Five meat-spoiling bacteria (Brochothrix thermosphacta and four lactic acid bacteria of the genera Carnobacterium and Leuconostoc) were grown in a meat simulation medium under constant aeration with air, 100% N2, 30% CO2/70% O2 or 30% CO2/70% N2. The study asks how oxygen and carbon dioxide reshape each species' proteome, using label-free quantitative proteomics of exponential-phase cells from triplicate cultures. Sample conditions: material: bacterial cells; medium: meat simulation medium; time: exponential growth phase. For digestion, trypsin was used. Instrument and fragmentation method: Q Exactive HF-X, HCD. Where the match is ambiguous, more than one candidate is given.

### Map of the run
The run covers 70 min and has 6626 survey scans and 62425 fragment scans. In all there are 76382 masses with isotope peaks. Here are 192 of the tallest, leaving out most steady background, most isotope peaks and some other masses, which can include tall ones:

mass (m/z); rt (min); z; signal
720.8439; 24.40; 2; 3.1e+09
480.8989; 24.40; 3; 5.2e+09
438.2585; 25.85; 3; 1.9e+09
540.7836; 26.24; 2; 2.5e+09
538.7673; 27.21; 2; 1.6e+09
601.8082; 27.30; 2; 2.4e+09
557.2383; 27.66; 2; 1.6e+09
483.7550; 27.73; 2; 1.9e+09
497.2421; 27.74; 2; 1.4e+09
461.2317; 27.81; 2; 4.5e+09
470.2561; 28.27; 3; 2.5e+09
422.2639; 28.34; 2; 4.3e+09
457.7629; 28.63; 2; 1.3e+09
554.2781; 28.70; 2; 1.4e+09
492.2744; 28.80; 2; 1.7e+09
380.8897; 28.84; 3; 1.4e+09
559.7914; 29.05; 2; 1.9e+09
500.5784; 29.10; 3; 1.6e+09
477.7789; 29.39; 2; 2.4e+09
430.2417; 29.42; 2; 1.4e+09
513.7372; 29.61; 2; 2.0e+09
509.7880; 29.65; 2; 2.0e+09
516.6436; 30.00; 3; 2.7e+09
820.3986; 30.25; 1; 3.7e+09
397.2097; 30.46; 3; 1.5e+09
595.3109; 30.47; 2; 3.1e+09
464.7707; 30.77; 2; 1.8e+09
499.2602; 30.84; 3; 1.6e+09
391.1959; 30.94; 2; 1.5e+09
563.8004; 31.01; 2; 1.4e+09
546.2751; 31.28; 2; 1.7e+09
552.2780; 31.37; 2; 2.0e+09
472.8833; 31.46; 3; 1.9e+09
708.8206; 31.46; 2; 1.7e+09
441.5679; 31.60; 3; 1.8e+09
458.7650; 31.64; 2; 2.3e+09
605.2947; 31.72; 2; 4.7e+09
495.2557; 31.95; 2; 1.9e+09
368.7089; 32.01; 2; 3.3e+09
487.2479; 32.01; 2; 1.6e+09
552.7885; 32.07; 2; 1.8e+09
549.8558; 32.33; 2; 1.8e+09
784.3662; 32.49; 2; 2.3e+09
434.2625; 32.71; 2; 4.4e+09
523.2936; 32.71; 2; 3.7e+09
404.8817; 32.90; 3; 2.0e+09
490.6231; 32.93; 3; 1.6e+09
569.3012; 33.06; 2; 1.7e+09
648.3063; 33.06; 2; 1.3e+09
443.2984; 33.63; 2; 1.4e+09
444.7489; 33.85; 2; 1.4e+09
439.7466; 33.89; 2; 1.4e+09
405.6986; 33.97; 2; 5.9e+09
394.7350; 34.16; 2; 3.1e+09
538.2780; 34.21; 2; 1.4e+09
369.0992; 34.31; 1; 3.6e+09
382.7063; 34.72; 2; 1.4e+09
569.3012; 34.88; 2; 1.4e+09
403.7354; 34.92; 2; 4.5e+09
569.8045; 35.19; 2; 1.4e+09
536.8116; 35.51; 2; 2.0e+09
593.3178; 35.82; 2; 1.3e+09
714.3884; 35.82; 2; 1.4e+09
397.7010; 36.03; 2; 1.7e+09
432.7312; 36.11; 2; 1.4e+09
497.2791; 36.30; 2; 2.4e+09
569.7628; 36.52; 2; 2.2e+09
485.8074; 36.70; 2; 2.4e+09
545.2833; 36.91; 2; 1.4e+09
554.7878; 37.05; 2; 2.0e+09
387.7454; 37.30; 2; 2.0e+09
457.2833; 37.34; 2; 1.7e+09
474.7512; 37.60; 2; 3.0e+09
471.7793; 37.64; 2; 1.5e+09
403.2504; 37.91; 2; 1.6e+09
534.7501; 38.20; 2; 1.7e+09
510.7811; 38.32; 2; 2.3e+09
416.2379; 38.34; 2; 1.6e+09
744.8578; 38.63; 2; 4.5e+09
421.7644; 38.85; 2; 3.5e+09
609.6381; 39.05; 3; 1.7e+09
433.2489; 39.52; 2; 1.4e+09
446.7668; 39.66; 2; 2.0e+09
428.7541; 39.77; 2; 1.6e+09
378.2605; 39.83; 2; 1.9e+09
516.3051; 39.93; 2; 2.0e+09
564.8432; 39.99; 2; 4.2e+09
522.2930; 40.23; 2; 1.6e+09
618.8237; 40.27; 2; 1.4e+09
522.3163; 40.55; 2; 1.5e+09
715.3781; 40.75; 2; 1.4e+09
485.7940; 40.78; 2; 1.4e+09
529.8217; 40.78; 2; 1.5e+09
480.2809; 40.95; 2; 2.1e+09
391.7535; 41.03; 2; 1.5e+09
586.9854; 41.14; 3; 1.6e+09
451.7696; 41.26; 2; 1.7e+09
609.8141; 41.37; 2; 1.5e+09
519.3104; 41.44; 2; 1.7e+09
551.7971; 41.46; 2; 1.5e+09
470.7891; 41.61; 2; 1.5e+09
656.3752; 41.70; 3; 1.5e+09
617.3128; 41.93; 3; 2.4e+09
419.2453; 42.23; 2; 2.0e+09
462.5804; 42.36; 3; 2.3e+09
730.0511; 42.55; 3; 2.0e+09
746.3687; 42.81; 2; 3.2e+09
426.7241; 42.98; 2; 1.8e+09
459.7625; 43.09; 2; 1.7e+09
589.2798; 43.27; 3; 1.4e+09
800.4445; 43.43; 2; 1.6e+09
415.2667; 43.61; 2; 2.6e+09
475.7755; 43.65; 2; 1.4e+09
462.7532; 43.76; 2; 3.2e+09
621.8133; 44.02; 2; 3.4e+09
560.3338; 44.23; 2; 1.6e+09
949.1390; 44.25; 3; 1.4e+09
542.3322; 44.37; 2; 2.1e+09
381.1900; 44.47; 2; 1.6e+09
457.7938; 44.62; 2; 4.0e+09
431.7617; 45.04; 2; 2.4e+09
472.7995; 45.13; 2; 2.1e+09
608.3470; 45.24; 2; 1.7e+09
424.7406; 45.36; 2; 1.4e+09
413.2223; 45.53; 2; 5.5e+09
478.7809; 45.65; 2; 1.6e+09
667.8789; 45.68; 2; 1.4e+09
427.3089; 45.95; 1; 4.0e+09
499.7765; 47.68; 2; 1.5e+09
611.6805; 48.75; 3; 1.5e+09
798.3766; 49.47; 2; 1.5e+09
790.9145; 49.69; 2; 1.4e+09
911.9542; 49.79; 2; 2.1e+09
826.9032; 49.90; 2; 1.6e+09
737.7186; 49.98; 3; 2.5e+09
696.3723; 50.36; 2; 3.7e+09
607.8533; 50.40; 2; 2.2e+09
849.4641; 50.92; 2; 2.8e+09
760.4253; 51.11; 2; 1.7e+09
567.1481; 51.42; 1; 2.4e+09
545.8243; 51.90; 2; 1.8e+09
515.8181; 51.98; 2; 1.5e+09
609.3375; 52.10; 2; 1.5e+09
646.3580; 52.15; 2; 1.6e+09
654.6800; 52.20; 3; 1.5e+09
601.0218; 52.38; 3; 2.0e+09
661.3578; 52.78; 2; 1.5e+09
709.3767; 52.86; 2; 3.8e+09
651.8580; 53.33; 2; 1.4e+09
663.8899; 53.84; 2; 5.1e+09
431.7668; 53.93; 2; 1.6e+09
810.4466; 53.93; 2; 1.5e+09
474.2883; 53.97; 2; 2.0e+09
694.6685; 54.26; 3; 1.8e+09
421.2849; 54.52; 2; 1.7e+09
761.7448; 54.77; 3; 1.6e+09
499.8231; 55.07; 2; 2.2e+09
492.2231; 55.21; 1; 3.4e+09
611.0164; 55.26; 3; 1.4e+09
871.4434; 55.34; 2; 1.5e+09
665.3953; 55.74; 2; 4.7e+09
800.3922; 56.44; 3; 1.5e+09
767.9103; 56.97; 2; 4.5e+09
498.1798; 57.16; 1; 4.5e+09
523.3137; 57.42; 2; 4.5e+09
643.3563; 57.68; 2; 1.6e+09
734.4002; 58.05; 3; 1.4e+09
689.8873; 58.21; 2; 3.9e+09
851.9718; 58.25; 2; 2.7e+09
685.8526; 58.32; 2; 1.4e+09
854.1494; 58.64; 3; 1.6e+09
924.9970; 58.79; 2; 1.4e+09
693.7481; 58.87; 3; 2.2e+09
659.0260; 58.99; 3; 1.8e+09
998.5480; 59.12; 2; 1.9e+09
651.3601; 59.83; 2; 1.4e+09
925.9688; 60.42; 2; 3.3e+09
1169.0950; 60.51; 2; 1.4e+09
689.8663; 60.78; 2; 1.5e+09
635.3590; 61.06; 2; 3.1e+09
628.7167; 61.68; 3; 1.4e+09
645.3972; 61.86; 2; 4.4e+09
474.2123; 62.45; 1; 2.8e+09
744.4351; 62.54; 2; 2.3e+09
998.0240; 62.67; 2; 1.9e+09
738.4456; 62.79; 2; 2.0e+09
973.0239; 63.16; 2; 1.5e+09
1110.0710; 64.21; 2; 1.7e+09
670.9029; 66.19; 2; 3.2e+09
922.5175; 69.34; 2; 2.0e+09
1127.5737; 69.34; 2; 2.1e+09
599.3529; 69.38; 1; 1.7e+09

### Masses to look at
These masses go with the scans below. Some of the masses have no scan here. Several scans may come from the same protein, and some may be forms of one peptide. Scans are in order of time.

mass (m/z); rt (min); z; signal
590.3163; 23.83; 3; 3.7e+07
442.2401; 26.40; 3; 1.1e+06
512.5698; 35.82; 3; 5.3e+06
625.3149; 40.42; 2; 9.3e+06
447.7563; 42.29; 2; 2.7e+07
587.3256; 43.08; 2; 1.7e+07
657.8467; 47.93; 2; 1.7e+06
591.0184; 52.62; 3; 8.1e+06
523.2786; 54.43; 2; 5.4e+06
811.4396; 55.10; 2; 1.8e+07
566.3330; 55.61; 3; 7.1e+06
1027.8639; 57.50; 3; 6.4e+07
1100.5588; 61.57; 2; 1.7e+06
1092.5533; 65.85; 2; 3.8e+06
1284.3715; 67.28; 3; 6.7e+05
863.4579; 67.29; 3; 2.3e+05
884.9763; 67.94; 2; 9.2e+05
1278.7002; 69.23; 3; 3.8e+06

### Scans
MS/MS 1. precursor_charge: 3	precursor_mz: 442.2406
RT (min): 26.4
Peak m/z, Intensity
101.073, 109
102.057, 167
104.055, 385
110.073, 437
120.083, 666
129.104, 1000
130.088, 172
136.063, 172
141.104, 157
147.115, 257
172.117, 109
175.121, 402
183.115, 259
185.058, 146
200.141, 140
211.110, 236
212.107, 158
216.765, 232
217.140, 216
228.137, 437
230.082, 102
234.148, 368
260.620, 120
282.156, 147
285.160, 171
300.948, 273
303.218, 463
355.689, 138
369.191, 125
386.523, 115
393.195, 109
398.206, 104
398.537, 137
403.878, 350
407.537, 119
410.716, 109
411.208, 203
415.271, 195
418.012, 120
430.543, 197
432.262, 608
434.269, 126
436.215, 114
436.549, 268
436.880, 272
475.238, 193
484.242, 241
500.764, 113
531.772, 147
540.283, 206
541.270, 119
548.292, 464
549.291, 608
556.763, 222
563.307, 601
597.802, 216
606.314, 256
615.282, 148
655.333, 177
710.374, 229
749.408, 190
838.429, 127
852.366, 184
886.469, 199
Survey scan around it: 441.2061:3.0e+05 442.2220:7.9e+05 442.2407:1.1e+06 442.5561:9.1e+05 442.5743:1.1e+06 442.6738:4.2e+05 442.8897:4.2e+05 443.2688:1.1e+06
Peak annotations: 147.115 (y1 +K) | 234.148 (y2 +S) | 434.269 (y4 +TV) | 563.307 (y5 +E) | 282.156 (y5++) | 749.408 (y7 +SV) | 886.469 (y8 +H) | 500.764 (y9++ +N) | 549.291 (y10++ +P) | 606.314 (y11++ +N) | 228.137 (b2 +IN) | 129.104 (y1-H2O) | 130.088 (y1-NH3) | 540.283 (y10-H2O++) | 597.802 (y11-NH3++) | 211.110 (b2-NH3) | 200.141 (a2) | 102.057 (Imm-E) | 110.073 (Imm-H)
Candidate: INPNHSVETVSK
Probability correct: 99%
Also possible: none found

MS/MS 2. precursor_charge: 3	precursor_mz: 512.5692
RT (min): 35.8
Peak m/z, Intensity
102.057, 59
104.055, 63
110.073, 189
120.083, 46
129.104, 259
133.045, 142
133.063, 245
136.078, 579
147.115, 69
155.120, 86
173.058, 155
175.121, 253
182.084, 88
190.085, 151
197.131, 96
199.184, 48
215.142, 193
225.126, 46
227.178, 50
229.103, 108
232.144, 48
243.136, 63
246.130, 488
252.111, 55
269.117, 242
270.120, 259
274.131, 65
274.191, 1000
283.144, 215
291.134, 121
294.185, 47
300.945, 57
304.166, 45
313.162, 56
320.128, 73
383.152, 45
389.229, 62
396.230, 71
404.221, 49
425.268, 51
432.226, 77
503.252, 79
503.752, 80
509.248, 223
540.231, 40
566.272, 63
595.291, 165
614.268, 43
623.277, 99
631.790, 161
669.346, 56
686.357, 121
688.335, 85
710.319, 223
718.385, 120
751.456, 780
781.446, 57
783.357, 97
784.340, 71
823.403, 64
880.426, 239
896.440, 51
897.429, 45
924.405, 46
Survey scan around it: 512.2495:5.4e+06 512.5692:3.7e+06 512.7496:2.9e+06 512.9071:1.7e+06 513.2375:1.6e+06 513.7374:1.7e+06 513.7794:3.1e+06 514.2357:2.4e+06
Peak annotations: 175.121 (y1 +R) | 304.166 (y2 +E) | 432.226 (y3 +Q) | 595.291 (y4 +Y) | 710.319 (y5 +D) | 823.403 (y6 +I) | 880.426 (y7 +G) | 509.248 (y8++ +H) | 566.272 (y9++ +N) | 631.790 (y10++ +M) | 688.335 (y11++ +L) | 623.277 (y10-NH3++) | 320.128 (b5-NH3++) | 133.045 (a1) | 246.130 (a2) | 383.152 (int. MNH) | 102.057 (Imm-E) | 104.055 (Imm-M) | 110.073 (Imm-H) | 136.078 (Imm-Y)
Candidate: C[Carbamidomethyl]LMNHGIDYQER
Probability correct: 99%
Also possible: none found

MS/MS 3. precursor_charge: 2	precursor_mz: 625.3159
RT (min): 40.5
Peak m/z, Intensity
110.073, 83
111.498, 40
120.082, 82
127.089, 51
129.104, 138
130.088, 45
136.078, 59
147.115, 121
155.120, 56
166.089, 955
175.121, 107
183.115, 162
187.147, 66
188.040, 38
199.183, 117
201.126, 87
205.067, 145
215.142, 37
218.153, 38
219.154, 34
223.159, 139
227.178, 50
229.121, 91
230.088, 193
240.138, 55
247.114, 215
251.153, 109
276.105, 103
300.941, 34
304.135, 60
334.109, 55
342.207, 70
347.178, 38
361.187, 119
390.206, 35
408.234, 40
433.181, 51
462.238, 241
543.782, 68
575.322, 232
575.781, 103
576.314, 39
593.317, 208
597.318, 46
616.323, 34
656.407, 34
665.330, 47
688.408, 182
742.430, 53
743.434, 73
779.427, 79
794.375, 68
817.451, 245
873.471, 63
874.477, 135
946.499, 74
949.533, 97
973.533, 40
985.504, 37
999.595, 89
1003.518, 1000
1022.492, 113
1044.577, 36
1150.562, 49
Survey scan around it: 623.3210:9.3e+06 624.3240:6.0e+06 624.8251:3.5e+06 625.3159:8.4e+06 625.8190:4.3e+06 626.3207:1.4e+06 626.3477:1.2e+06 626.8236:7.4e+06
Peak annotations: 175.121 (y1 +R) | 361.187 (y3 +GE) | 462.238 (y4 +T) | 575.322 (y5 +L) | 688.408 (y6 +L) | 817.451 (y7 +E) | 946.499 (y8 +E) | 1003.518 (y9 +G) | 1150.562 (y10 +M[Oxidation]) | 575.781 (y10++) | 247.114 (b2 +VM[Oxidation]) | 304.135 (b3 +G) | 433.181 (b4 +E) | 985.504 (y9-H2O) | 543.782 (y10-CH4SO++) | 183.115 (b2-CH4SO) | 240.138 (b3-CH4SO) | 593.317 (precursor-CH4SO++) | 334.109 (int. M[Oxidation]GE)
Candidate: VM[Oxidation]GEELLTGER
Probability correct: 99%
Also possible: none found
Likely interfering peptide: LLDIETSNTSR/2 at m/z 624.83, with 227.178 (b2) | 342.207 (b3) | 665.330 (y6) | 794.375 (y7) | 1022.492 (y9)

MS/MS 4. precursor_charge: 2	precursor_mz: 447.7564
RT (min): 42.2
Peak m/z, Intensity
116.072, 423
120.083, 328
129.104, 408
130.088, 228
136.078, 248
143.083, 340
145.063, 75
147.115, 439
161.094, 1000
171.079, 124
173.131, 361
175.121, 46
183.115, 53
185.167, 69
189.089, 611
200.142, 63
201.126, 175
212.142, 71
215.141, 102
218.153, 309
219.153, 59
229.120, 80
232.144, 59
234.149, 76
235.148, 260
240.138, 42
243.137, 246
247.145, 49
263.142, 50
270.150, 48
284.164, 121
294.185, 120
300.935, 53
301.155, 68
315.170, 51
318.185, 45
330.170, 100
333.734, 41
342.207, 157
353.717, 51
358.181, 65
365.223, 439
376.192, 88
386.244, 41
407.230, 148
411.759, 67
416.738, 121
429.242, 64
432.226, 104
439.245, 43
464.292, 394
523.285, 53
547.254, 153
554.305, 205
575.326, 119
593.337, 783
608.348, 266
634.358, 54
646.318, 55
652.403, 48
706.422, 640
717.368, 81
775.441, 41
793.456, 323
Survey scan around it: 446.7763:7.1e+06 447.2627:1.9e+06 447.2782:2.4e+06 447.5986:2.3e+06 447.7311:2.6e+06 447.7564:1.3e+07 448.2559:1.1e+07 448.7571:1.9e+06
Peak annotations: 147.115 (y1 +K) | 218.153 (y2 +A) | 365.223 (y3 +F) | 464.292 (y4 +V) | 593.337 (y5 +E) | 706.422 (y6 +I) | 353.717 (y6++) | 793.456 (y7 +S) | 189.089 (b2 +TS) | 129.104 (y1-H2O) | 130.088 (y1-NH3) | 200.142 (y2-H2O) | 201.126 (y2-NH3) | 575.326 (y5-H2O) | 775.441 (y7-H2O) | 171.079 (b2-H2O) | 284.164 (b3-H2O) | 161.094 (a2) | 439.245 (precursor-NH3++) | 215.141 (int. IE-CO) | 219.153 (int. VF-CO) | 229.120 (int. EV) | 243.137 (int. IE) | 247.145 (int. VF) | 318.185 (int. VFA) | 330.170 (int. SIE) | 342.207 (int. IEV) | 358.181 (int. EVF-H2O) | 376.192 (int. EVF) | 429.242 (int. SIEV) | 120.083 (Imm-F)
Candidate: TSIEVFAK
Probability correct: 99%
Also possible: none found

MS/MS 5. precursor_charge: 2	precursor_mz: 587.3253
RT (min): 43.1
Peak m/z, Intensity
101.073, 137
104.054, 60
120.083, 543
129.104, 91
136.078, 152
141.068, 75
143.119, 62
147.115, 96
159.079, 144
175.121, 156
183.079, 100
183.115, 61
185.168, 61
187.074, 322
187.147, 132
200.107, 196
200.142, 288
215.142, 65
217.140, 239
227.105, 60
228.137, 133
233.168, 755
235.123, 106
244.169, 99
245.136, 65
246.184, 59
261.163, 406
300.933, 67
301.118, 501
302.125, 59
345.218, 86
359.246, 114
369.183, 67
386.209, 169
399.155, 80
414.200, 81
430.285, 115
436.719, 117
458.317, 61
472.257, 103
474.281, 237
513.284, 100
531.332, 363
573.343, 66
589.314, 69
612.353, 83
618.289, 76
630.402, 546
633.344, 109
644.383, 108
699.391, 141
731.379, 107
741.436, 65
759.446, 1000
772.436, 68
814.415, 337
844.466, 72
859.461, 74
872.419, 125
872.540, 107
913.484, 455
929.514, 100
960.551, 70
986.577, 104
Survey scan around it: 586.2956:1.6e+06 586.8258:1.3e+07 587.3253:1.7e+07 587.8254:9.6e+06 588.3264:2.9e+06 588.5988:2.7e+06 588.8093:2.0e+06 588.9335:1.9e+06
Peak annotations: 147.115 (y1 +K) | 244.169 (y2 +P) | 472.257 (y4 +NN) | 699.391 (y6 +NI) | 814.415 (y7 +D) | 913.484 (y8 +V) | 261.163 (b2 +FL) | 129.104 (y1-H2O) | 233.168 (a2) | 120.083 (Imm-F)
Candidate: FLVDNINNPK
Probability correct: 95%
Also possible: none found
Likely interfering peptide: GENIEVTAAIR/2 at m/z 586.83, with 175.121 (y1) | 187.074 (b2) | 301.118 (b3) | 359.246 (y3) | 430.285 (y4) | 531.332 (y5) | 630.402 (y6) | 759.446 (y7) | 986.577 (y9)

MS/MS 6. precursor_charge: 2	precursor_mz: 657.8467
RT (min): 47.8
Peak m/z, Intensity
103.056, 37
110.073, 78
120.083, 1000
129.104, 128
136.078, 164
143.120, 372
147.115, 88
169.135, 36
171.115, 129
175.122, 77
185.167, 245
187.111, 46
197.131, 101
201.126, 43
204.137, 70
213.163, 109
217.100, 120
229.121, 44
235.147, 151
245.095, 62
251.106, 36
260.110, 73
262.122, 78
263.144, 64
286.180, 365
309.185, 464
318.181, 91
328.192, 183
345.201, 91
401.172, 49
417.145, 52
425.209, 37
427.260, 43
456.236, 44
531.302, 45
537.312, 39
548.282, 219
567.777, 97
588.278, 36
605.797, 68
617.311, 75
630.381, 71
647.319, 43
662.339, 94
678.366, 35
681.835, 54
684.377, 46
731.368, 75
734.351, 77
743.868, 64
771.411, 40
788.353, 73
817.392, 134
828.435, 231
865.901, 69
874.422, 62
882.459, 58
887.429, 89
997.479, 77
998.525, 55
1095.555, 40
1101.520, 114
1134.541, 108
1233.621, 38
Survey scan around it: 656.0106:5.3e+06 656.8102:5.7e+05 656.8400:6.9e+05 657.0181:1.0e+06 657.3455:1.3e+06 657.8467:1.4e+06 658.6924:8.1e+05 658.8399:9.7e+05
Peak annotations: 147.115 (y1 +K) | 425.209 (y3 +DY) | 588.278 (y4 +Y) | 788.353 (y6 +AE) | 887.429 (y7 +V) | 1101.520 (y9 +DV) | 213.163 (b2 +VL) | 328.192 (b3 +D) | 427.260 (b4 +V) | 129.104 (y1-H2O) | 185.167 (a2) | 136.078 (Imm-Y)
Candidate: VLDVVAEYDYK with an M+1 precursor
Probability correct: 80%
Also possible: none found

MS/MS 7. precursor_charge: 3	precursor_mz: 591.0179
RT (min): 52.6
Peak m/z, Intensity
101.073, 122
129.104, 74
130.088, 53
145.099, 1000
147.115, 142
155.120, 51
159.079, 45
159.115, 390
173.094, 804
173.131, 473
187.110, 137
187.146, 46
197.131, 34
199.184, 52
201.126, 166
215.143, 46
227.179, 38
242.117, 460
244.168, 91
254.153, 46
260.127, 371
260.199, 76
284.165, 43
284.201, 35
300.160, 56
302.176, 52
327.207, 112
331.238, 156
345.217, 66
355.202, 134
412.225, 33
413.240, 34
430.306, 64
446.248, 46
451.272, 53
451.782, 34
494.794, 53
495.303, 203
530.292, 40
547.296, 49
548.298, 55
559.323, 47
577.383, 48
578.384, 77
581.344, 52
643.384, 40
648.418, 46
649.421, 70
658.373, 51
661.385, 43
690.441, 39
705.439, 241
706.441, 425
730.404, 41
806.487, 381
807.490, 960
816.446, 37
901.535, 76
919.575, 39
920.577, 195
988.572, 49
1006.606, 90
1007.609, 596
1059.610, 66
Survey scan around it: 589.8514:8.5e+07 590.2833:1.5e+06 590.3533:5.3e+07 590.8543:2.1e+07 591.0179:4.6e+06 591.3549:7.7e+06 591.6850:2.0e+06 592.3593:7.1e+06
Peak annotations: 147.115 (y1 +K) | 244.168 (y2 +P) | 690.441 (y6) | 901.535 (y8 +PN) | 451.272 (y8++) | 988.572 (y9 +S) | 494.794 (y9++) | 1059.610 (y10 +A) | 187.110 (b2 +SV) | 129.104 (y1-H2O) | 130.088 (y1-NH3) | 159.115 (a2)
Candidate: SVEGIILASPNPIHVPK
Probability correct: 90%
Also possible: none found
Likely interfering peptide: TASITGAFVALK/2 at m/z 589.85, with 173.094 (b2) | 260.127 (b3) | 260.199 (y2) | 331.238 (y3) | 430.306 (y4) | 648.418 (y6) | 705.439 (y7) | 806.487 (y8) | 919.575 (y9) | 1006.606 (y10)

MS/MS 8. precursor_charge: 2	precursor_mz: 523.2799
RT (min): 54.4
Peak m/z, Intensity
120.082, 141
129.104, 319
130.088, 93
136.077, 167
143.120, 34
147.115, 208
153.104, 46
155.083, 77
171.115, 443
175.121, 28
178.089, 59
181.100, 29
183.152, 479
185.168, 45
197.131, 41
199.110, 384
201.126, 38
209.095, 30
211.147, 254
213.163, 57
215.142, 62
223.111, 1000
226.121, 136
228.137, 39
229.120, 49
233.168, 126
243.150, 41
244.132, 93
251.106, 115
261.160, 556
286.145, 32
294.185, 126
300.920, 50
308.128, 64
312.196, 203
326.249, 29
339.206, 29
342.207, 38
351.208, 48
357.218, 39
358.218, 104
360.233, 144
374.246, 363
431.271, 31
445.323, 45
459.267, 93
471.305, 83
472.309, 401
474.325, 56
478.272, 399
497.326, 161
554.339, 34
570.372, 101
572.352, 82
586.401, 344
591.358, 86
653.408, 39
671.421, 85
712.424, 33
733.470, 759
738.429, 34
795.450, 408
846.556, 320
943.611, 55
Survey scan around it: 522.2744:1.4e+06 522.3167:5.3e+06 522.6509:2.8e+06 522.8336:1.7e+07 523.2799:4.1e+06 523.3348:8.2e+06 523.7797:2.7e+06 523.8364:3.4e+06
Peak annotations: nothing assigned
Candidate: no reliable match

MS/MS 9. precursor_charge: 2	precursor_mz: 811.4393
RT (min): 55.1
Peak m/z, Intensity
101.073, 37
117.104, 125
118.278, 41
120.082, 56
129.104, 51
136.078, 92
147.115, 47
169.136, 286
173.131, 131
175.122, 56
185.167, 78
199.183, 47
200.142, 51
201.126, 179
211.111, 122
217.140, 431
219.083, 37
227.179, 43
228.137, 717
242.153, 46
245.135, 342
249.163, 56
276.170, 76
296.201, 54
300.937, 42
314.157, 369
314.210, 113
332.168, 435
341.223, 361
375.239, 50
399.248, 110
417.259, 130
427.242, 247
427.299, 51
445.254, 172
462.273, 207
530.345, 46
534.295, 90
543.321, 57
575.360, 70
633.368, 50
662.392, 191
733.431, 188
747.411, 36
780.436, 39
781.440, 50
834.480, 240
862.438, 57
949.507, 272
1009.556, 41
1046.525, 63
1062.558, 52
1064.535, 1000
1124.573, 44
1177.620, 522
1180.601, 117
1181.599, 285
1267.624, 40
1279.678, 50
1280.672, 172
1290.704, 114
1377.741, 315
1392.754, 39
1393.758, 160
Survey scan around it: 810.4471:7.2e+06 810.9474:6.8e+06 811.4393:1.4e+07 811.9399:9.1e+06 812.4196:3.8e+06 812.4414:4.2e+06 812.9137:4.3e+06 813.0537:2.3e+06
Peak annotations: 175.122 (y1 +R) | 276.170 (y2 +T) | 375.239 (y3 +V) | 462.273 (y4 +S) | 575.360 (y5 +I) | 662.392 (y6 +S) | 733.431 (y7 +A) | 834.480 (y8 +T) | 949.507 (y9 +D) | 1064.535 (y10 +D) | 1177.620 (y11 +I) | 1290.704 (y12 +L) | 1377.741 (y13 +S) | 245.135 (b2 +LM) | 332.168 (b3 +S) | 445.254 (b4 +L) | 1046.525 (y10-H2O) | 314.157 (b3-H2O) | 427.242 (b4-H2O) | 217.140 (a2) | 417.259 (a4) | 173.131 (int. SL-CO) | 199.183 (int. LI-CO) | 201.126 (int. SL) | 219.083 (int. MS) | 227.179 (int. LI) | 296.201 (int. SLI-H2O) | 314.210 (int. SLI)
Candidate: LMSLIDDTASISVTR
Probability correct: 99%
Also possible: none found
Likely interfering peptide: VQLVGDDLFVTNTAK/2 at m/z 810.45, with 147.115 (y1) | 228.137 (b2) | 341.223 (b3) | 534.295 (y5) | 633.368 (y6) | 780.436 (y7) | 1180.601 (y11) | 1279.678 (y12) | 1392.754 (y13)

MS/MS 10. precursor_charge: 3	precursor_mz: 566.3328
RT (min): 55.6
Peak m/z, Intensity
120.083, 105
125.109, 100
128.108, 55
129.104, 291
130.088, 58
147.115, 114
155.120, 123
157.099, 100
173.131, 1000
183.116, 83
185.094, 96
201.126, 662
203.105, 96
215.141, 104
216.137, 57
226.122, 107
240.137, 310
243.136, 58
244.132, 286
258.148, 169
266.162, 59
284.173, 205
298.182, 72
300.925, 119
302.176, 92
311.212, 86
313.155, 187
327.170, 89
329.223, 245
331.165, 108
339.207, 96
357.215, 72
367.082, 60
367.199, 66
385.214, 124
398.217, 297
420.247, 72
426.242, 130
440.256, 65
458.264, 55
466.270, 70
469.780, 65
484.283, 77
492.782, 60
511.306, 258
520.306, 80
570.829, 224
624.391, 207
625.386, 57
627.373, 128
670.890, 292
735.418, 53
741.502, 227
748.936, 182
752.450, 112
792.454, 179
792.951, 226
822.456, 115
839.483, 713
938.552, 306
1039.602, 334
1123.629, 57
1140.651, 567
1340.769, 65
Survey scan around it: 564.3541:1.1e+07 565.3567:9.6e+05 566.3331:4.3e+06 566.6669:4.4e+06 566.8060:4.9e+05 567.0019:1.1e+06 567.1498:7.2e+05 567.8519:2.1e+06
Peak annotations: 147.115 (y1 +K) | 284.173 (y2 +H) | 398.217 (y3 +N) | 511.306 (y4 +L) | 624.391 (y5 +I) | 752.450 (y6 +Q) | 839.483 (y7 +S) | 420.247 (y7++) | 938.552 (y8 +V) | 469.780 (y8++) | 1039.602 (y9 +T) | 520.306 (y9++) | 1140.651 (y10 +T) | 570.829 (y10++) | 627.373 (y11++ +I) | 1340.769 (y12 +S) | 670.890 (y12++) | 748.936 (y14++ +GV) | 792.454 (y15++ +S) | 201.126 (b2 +LS) | 258.148 (b3 +G) | 357.215 (b4 +V) | 129.104 (y1-H2O) | 130.088 (y1-NH3) | 266.162 (y2-H2O) | 735.418 (y6-NH3) | 822.456 (y7-NH3) | 1123.629 (y10-NH3) | 183.116 (b2-H2O) | 240.137 (b3-H2O) | 339.207 (b4-H2O) | 426.242 (b5-H2O) | 173.131 (a2) | 329.223 (a4) | 157.099 (int. GV) | 185.094 (int. TT-H2O) | 203.105 (int. TT) | 215.141 (int. IT) | 226.122 (int. SGV-H2O) | 244.132 (int. SGV) | 302.176 (int. SIT) | 331.165 (int. SGVS) | 792.951 (y15++ 13C)
Candidate: LSGVSITTVSQILNHK
Probability correct: 99%
Also possible: none found

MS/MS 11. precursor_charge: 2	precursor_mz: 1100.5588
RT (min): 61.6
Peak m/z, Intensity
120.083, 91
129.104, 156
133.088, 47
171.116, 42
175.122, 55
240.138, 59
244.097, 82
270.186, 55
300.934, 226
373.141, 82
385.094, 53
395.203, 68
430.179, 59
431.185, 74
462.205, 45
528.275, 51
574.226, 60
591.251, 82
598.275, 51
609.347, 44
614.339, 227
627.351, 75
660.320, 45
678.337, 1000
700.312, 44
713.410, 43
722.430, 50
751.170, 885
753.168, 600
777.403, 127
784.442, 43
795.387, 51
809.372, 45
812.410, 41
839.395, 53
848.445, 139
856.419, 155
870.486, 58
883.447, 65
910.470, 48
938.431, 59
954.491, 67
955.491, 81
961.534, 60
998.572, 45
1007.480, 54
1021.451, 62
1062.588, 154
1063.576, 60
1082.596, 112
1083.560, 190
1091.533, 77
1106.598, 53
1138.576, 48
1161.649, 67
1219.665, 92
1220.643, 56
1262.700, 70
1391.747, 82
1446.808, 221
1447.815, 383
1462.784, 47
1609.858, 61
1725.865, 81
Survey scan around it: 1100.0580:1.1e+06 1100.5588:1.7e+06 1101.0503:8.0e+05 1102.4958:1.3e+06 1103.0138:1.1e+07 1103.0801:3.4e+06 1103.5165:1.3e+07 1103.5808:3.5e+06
Peak annotations: 395.203 (y3 +M[Oxidation]TK) | 678.337 (y5 +PW) | 777.403 (y6 +V) | 848.445 (y7 +A) | 961.534 (y8 +L) | 1062.588 (y9 +T) | 1161.649 (y10 +V) | 1262.700 (y11 +T) | 1391.747 (y12 +E) | 1462.784 (y13 +A) | 1609.858 (y14 +F) | 462.205 (b4) | 591.251 (b5 +E) | 129.104 (y1-H2O) | 614.339 (y5-CH4SO) | 660.320 (y5-H2O) | 713.410 (y6-CH4SO) | 574.226 (b5-NH3) | 1021.451 (b9-H2O) | 373.141 (int. NEE) | 120.083 (Imm-F)
Candidate: AFNEEFAETVTLAVPWM[Oxidation]TK
Probability correct: 90%
Also possible: none found

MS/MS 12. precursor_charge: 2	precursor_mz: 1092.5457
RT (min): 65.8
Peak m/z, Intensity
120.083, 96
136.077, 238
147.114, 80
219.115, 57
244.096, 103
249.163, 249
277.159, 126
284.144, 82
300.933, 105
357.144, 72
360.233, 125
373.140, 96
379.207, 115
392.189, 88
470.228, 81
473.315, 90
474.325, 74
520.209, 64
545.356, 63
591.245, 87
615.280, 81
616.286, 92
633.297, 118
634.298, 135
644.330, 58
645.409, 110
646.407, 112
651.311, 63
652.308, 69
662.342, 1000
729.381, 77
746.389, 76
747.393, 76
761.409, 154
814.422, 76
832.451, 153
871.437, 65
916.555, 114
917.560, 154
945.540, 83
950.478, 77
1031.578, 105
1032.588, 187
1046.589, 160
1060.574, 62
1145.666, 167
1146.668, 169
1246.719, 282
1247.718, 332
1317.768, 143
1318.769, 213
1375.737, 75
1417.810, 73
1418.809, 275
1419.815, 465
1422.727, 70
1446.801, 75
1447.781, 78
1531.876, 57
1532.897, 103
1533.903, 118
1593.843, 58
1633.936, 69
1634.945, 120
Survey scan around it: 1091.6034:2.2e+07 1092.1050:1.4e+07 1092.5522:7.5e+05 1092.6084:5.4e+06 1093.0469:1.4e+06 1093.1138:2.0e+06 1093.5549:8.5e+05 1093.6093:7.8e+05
Against scan 11, the neutral mass is about 16.03 Da lighter. The peaks in common include that scan's b5. Shifted by that mass: that scan's y12 to 1375.737, y14 to 1593.843.
Peak annotations: 147.114 (y1 +K) | 379.207 (y3 +MT) | 662.342 (y5 +PW) | 761.409 (y6 +V) | 832.451 (y7 +A) | 945.540 (y8 +L) | 1046.589 (y9 +T) | 1145.666 (y10 +V) | 1246.719 (y11 +T) | 1375.737 (y12 +E) | 1446.801 (y13 +A) | 1593.843 (y14 +F) | 219.115 (b2 +AF) | 591.245 (b5 +NEE) | 644.330 (y5-H2O) | 814.422 (y7-H2O) | 373.140 (int. NEE) | 520.209 (int. FNEE) | 120.083 (Imm-F) | 1146.668 (y10 13C) | 1247.718 (y11 13C)
Candidate: AFNEEFAETVTLAVPWMTK
Probability correct: 90%
Also possible: none found

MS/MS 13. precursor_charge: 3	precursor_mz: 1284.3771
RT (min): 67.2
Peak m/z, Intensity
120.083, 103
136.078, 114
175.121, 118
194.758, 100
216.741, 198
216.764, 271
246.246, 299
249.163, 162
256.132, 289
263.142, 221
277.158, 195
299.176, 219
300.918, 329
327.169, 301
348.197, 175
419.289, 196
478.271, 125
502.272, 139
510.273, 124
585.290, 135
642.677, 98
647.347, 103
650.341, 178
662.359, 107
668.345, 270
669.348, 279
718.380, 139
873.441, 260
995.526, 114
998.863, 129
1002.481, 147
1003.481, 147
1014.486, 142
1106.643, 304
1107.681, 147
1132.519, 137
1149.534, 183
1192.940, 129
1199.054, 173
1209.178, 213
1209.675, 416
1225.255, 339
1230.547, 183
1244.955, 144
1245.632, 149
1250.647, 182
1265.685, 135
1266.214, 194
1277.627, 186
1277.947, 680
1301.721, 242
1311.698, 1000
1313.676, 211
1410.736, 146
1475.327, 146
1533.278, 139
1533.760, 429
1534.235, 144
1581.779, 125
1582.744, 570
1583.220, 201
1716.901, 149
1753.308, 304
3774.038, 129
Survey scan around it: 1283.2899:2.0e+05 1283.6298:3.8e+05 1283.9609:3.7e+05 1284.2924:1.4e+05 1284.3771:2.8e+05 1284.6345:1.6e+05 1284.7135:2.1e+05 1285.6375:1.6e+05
Peak annotations: 175.121 (y1 +R) | 647.347 (y5) | 873.441 (y7 +PE) | 1002.481 (y8 +E) | 1311.698 (y11 +PLV) | 1410.736 (y12 +V) | 1209.178 (y21++) | 277.158 (b2 +YL) | 348.197 (b3 +A) | 1149.534 (b10) | 502.272 (b5-H2O) | 249.163 (a2) | 585.290 (int. PTEEK) | 120.083 (Imm-F) | 136.078 (Imm-Y) | 1003.481 (y8 13C) | 1209.675 (y21++ 13C)
Candidate: YLAATSFM[Oxidation]TFVALPTEEKPVILVPLVEPETLEER with an M+2 precursor
Probability correct: 90%
Also possible: none found

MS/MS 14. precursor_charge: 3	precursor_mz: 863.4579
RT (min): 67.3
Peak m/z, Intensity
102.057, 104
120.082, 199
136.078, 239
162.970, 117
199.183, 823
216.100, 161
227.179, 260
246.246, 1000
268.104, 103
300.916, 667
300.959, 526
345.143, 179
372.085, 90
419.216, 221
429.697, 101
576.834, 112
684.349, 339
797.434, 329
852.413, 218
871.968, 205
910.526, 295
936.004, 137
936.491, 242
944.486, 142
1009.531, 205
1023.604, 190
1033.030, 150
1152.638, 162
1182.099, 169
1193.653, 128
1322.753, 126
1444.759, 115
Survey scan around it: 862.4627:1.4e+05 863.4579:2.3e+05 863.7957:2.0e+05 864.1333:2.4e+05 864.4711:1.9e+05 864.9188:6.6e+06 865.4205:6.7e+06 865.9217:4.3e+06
Peak annotations: 684.349 (y6) | 797.434 (y7 +I) | 910.526 (y8 +L) | 1023.604 (y9 +L) | 1152.638 (y10 +E) | 576.834 (y10++) | 1322.753 (y12 +AV) | 871.968 (y16++) | 936.004 (y17++ +Q) | 1009.531 (y18++ +F) | 227.179 (b2 +LI) | 199.183 (a2) | 216.100 (int. TN) | 345.143 (int. TNE) | 102.057 (Imm-E) | 120.082 (Imm-F) | 136.078 (Imm-Y)
Candidate: LITNEFQGAYEAVELLINQGHTK
Probability correct: 90%
Also possible: none found

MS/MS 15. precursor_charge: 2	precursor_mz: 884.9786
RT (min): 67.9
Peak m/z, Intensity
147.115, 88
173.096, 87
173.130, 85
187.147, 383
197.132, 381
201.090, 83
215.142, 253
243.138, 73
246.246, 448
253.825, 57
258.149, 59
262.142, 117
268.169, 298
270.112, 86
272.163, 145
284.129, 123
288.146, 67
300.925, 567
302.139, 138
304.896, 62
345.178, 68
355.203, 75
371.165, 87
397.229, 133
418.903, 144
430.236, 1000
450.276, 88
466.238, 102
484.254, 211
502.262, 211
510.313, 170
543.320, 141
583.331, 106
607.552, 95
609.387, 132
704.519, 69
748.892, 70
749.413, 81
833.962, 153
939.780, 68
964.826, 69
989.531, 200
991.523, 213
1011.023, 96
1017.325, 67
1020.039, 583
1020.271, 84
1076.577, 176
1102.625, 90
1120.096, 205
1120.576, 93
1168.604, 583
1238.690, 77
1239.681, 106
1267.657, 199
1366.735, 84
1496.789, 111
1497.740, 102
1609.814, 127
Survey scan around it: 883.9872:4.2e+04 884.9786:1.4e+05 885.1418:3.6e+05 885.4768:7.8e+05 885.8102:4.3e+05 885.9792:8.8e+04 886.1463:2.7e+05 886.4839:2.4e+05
Peak annotations: 147.115 (y1 +K) | 1168.604 (y10) | 1267.657 (y11 +V) | 1366.735 (y12 +V) | 1497.740 (y13 +M) | 215.142 (b2 +TI) | 272.163 (b3 +G) | 502.262 (b5 +MV) | 197.132 (b2-H2O) | 484.254 (b5-H2O) | 583.331 (b6-H2O) | 187.147 (a2)
Candidate: TIGMVVPDVTDLFFSK
Probability correct: 90%
Also possible: none found
Likely interfering peptide: LTAESIGSEVGIDAAHIFAEVLPADK/3 at m/z 885.14, with 262.142 (y2) | 430.236 (y4) | 543.320 (y5) | 1102.625 (y10) | 1239.681 (y11) | 1496.789 (y14)

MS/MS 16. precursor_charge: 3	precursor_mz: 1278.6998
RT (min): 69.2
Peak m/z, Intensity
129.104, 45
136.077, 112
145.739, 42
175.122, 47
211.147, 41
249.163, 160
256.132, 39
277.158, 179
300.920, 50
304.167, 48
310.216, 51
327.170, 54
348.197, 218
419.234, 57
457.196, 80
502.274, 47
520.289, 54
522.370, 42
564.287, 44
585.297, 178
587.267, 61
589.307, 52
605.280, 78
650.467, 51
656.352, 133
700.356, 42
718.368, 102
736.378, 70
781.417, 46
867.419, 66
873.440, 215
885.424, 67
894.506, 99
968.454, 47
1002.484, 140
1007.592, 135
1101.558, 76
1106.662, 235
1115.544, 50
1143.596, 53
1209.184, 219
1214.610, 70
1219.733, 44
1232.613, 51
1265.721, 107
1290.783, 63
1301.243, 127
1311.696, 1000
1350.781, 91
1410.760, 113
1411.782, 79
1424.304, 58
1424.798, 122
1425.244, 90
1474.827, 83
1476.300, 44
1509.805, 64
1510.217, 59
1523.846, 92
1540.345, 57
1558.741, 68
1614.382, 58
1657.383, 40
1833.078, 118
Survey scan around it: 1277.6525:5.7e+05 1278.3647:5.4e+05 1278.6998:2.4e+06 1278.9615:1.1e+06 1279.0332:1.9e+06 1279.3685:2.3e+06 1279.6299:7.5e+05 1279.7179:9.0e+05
Peak annotations: 175.122 (y1 +R) | 304.167 (y2 +E) | 873.440 (y7) | 1002.484 (y8 +E) | 1101.558 (y9 +V) | 1311.696 (y11 +PL) | 656.352 (y11++) | 1410.760 (y12 +V) | 1523.846 (y13 +L) | 1833.078 (y16 +PVI) | 1209.184 (y21++) | 1265.721 (y22++ +L) | 1301.243 (y23++ +A) | 1350.781 (y24++ +V) | 1424.304 (y25++ +F) | 1474.827 (y26++ +T) | 1540.345 (y27++ +M) | 1657.383 (y29++ +SF) | 277.158 (b2 +YL) | 348.197 (b3 +A) | 419.234 (b4 +A) | 520.289 (b5 +T) | 885.424 (b8 +SFM) | 1232.613 (b11 +TFV) | 502.274 (b5-H2O) | 589.307 (b6-H2O) | 736.378 (b7-H2O) | 867.419 (b8-H2O) | 968.454 (b9-H2O) | 1115.544 (b10-H2O) | 1214.610 (b11-H2O) | 249.163 (a2) | 211.147 (int. LP) | 310.216 (int. PVI) | 457.196 (int. PTEE) | 522.370 (int. PVILV) | 585.297 (int. PTEEK) | 136.077 (Imm-Y) | 1424.798 (y25++ 13C)
Candidate: YLAATSFMTFVALPTEEKPVILVPLVEPETLEER with an M+1 precursor
Probability correct: 99%
Also possible: none found

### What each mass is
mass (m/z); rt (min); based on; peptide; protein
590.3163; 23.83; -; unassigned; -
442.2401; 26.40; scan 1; INPNHSVETVSK; DUF3899 domain-containing protein (A0AAW9KCR2)
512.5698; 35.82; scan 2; C[Carbamidomethyl]LMNHGIDYQER; LacI family DNA-binding transcriptional regulator (A0AAW9K5B4)
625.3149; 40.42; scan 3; VM[Oxidation]GEELLTGER; Acyl-CoA thioesterase (A0AAW9JWI2)
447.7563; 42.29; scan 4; TSIEVFAK; Acyl-CoA thioesterase (A0AAW9JWI2)
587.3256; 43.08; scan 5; FLVDNINNPK; LacI family DNA-binding transcriptional regulator (A0AAW9K5B4)
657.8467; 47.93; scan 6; VLDVVAEYDYK with an M+1 precursor (uncertain); LacI family DNA-binding transcriptional regulator (A0AAW9K5B4), if the peptide is right
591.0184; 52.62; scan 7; SVEGIILASPNPIHVPK; LacI family DNA-binding transcriptional regulator (A0AAW9K5B4)
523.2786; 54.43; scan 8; unassigned; -
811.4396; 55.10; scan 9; LMSLIDDTASISVTR; Acyl-CoA thioesterase (A0AAW9JWI2)
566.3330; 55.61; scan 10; LSGVSITTVSQILNHK; LacI family DNA-binding transcriptional regulator (A0AAW9K5B4)
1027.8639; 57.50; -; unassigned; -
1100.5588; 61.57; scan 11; AFNEEFAETVTLAVPWM[Oxidation]TK; Acyl-CoA thioesterase (A0AAW9JWI2)
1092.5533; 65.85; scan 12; AFNEEFAETVTLAVPWMTK; Acyl-CoA thioesterase (A0AAW9JWI2)
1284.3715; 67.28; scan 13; YLAATSFM[Oxidation]TFVALPTEEKPVILVPLVEPETLEER with an M+2 precursor; Acyl-CoA thioesterase (A0AAW9JWI2)
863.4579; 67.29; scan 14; LITNEFQGAYEAVELLINQGHTK; LacI family DNA-binding transcriptional regulator (A0AAW9K5B4)
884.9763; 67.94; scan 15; TIGMVVPDVTDLFFSK; LacI family DNA-binding transcriptional regulator (A0AAW9K5B4)
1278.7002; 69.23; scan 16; YLAATSFMTFVALPTEEKPVILVPLVEPETLEER with an M+1 precursor; Acyl-CoA thioesterase (A0AAW9JWI2)

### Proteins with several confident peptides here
- Scans 2, 5, 7, 10, 14 and 15: 6 peptides of LacI family DNA-binding transcriptional regulator (RAK27_09370, A0AAW9K5B4). These scans cover residues 11-26, 63-78, 117-133, 160-182, 205-216 and 304-313 of its 335 residues. Scan 6 may belong here too.
- Scans 3, 4, 9, 11, 12, 13 and 16: 5 peptides of Acyl-CoA thioesterase (RAK27_09930, A0AAW9JWI2). These scans cover residues 39-53, 91-143 and 161-179 of its 186 residues.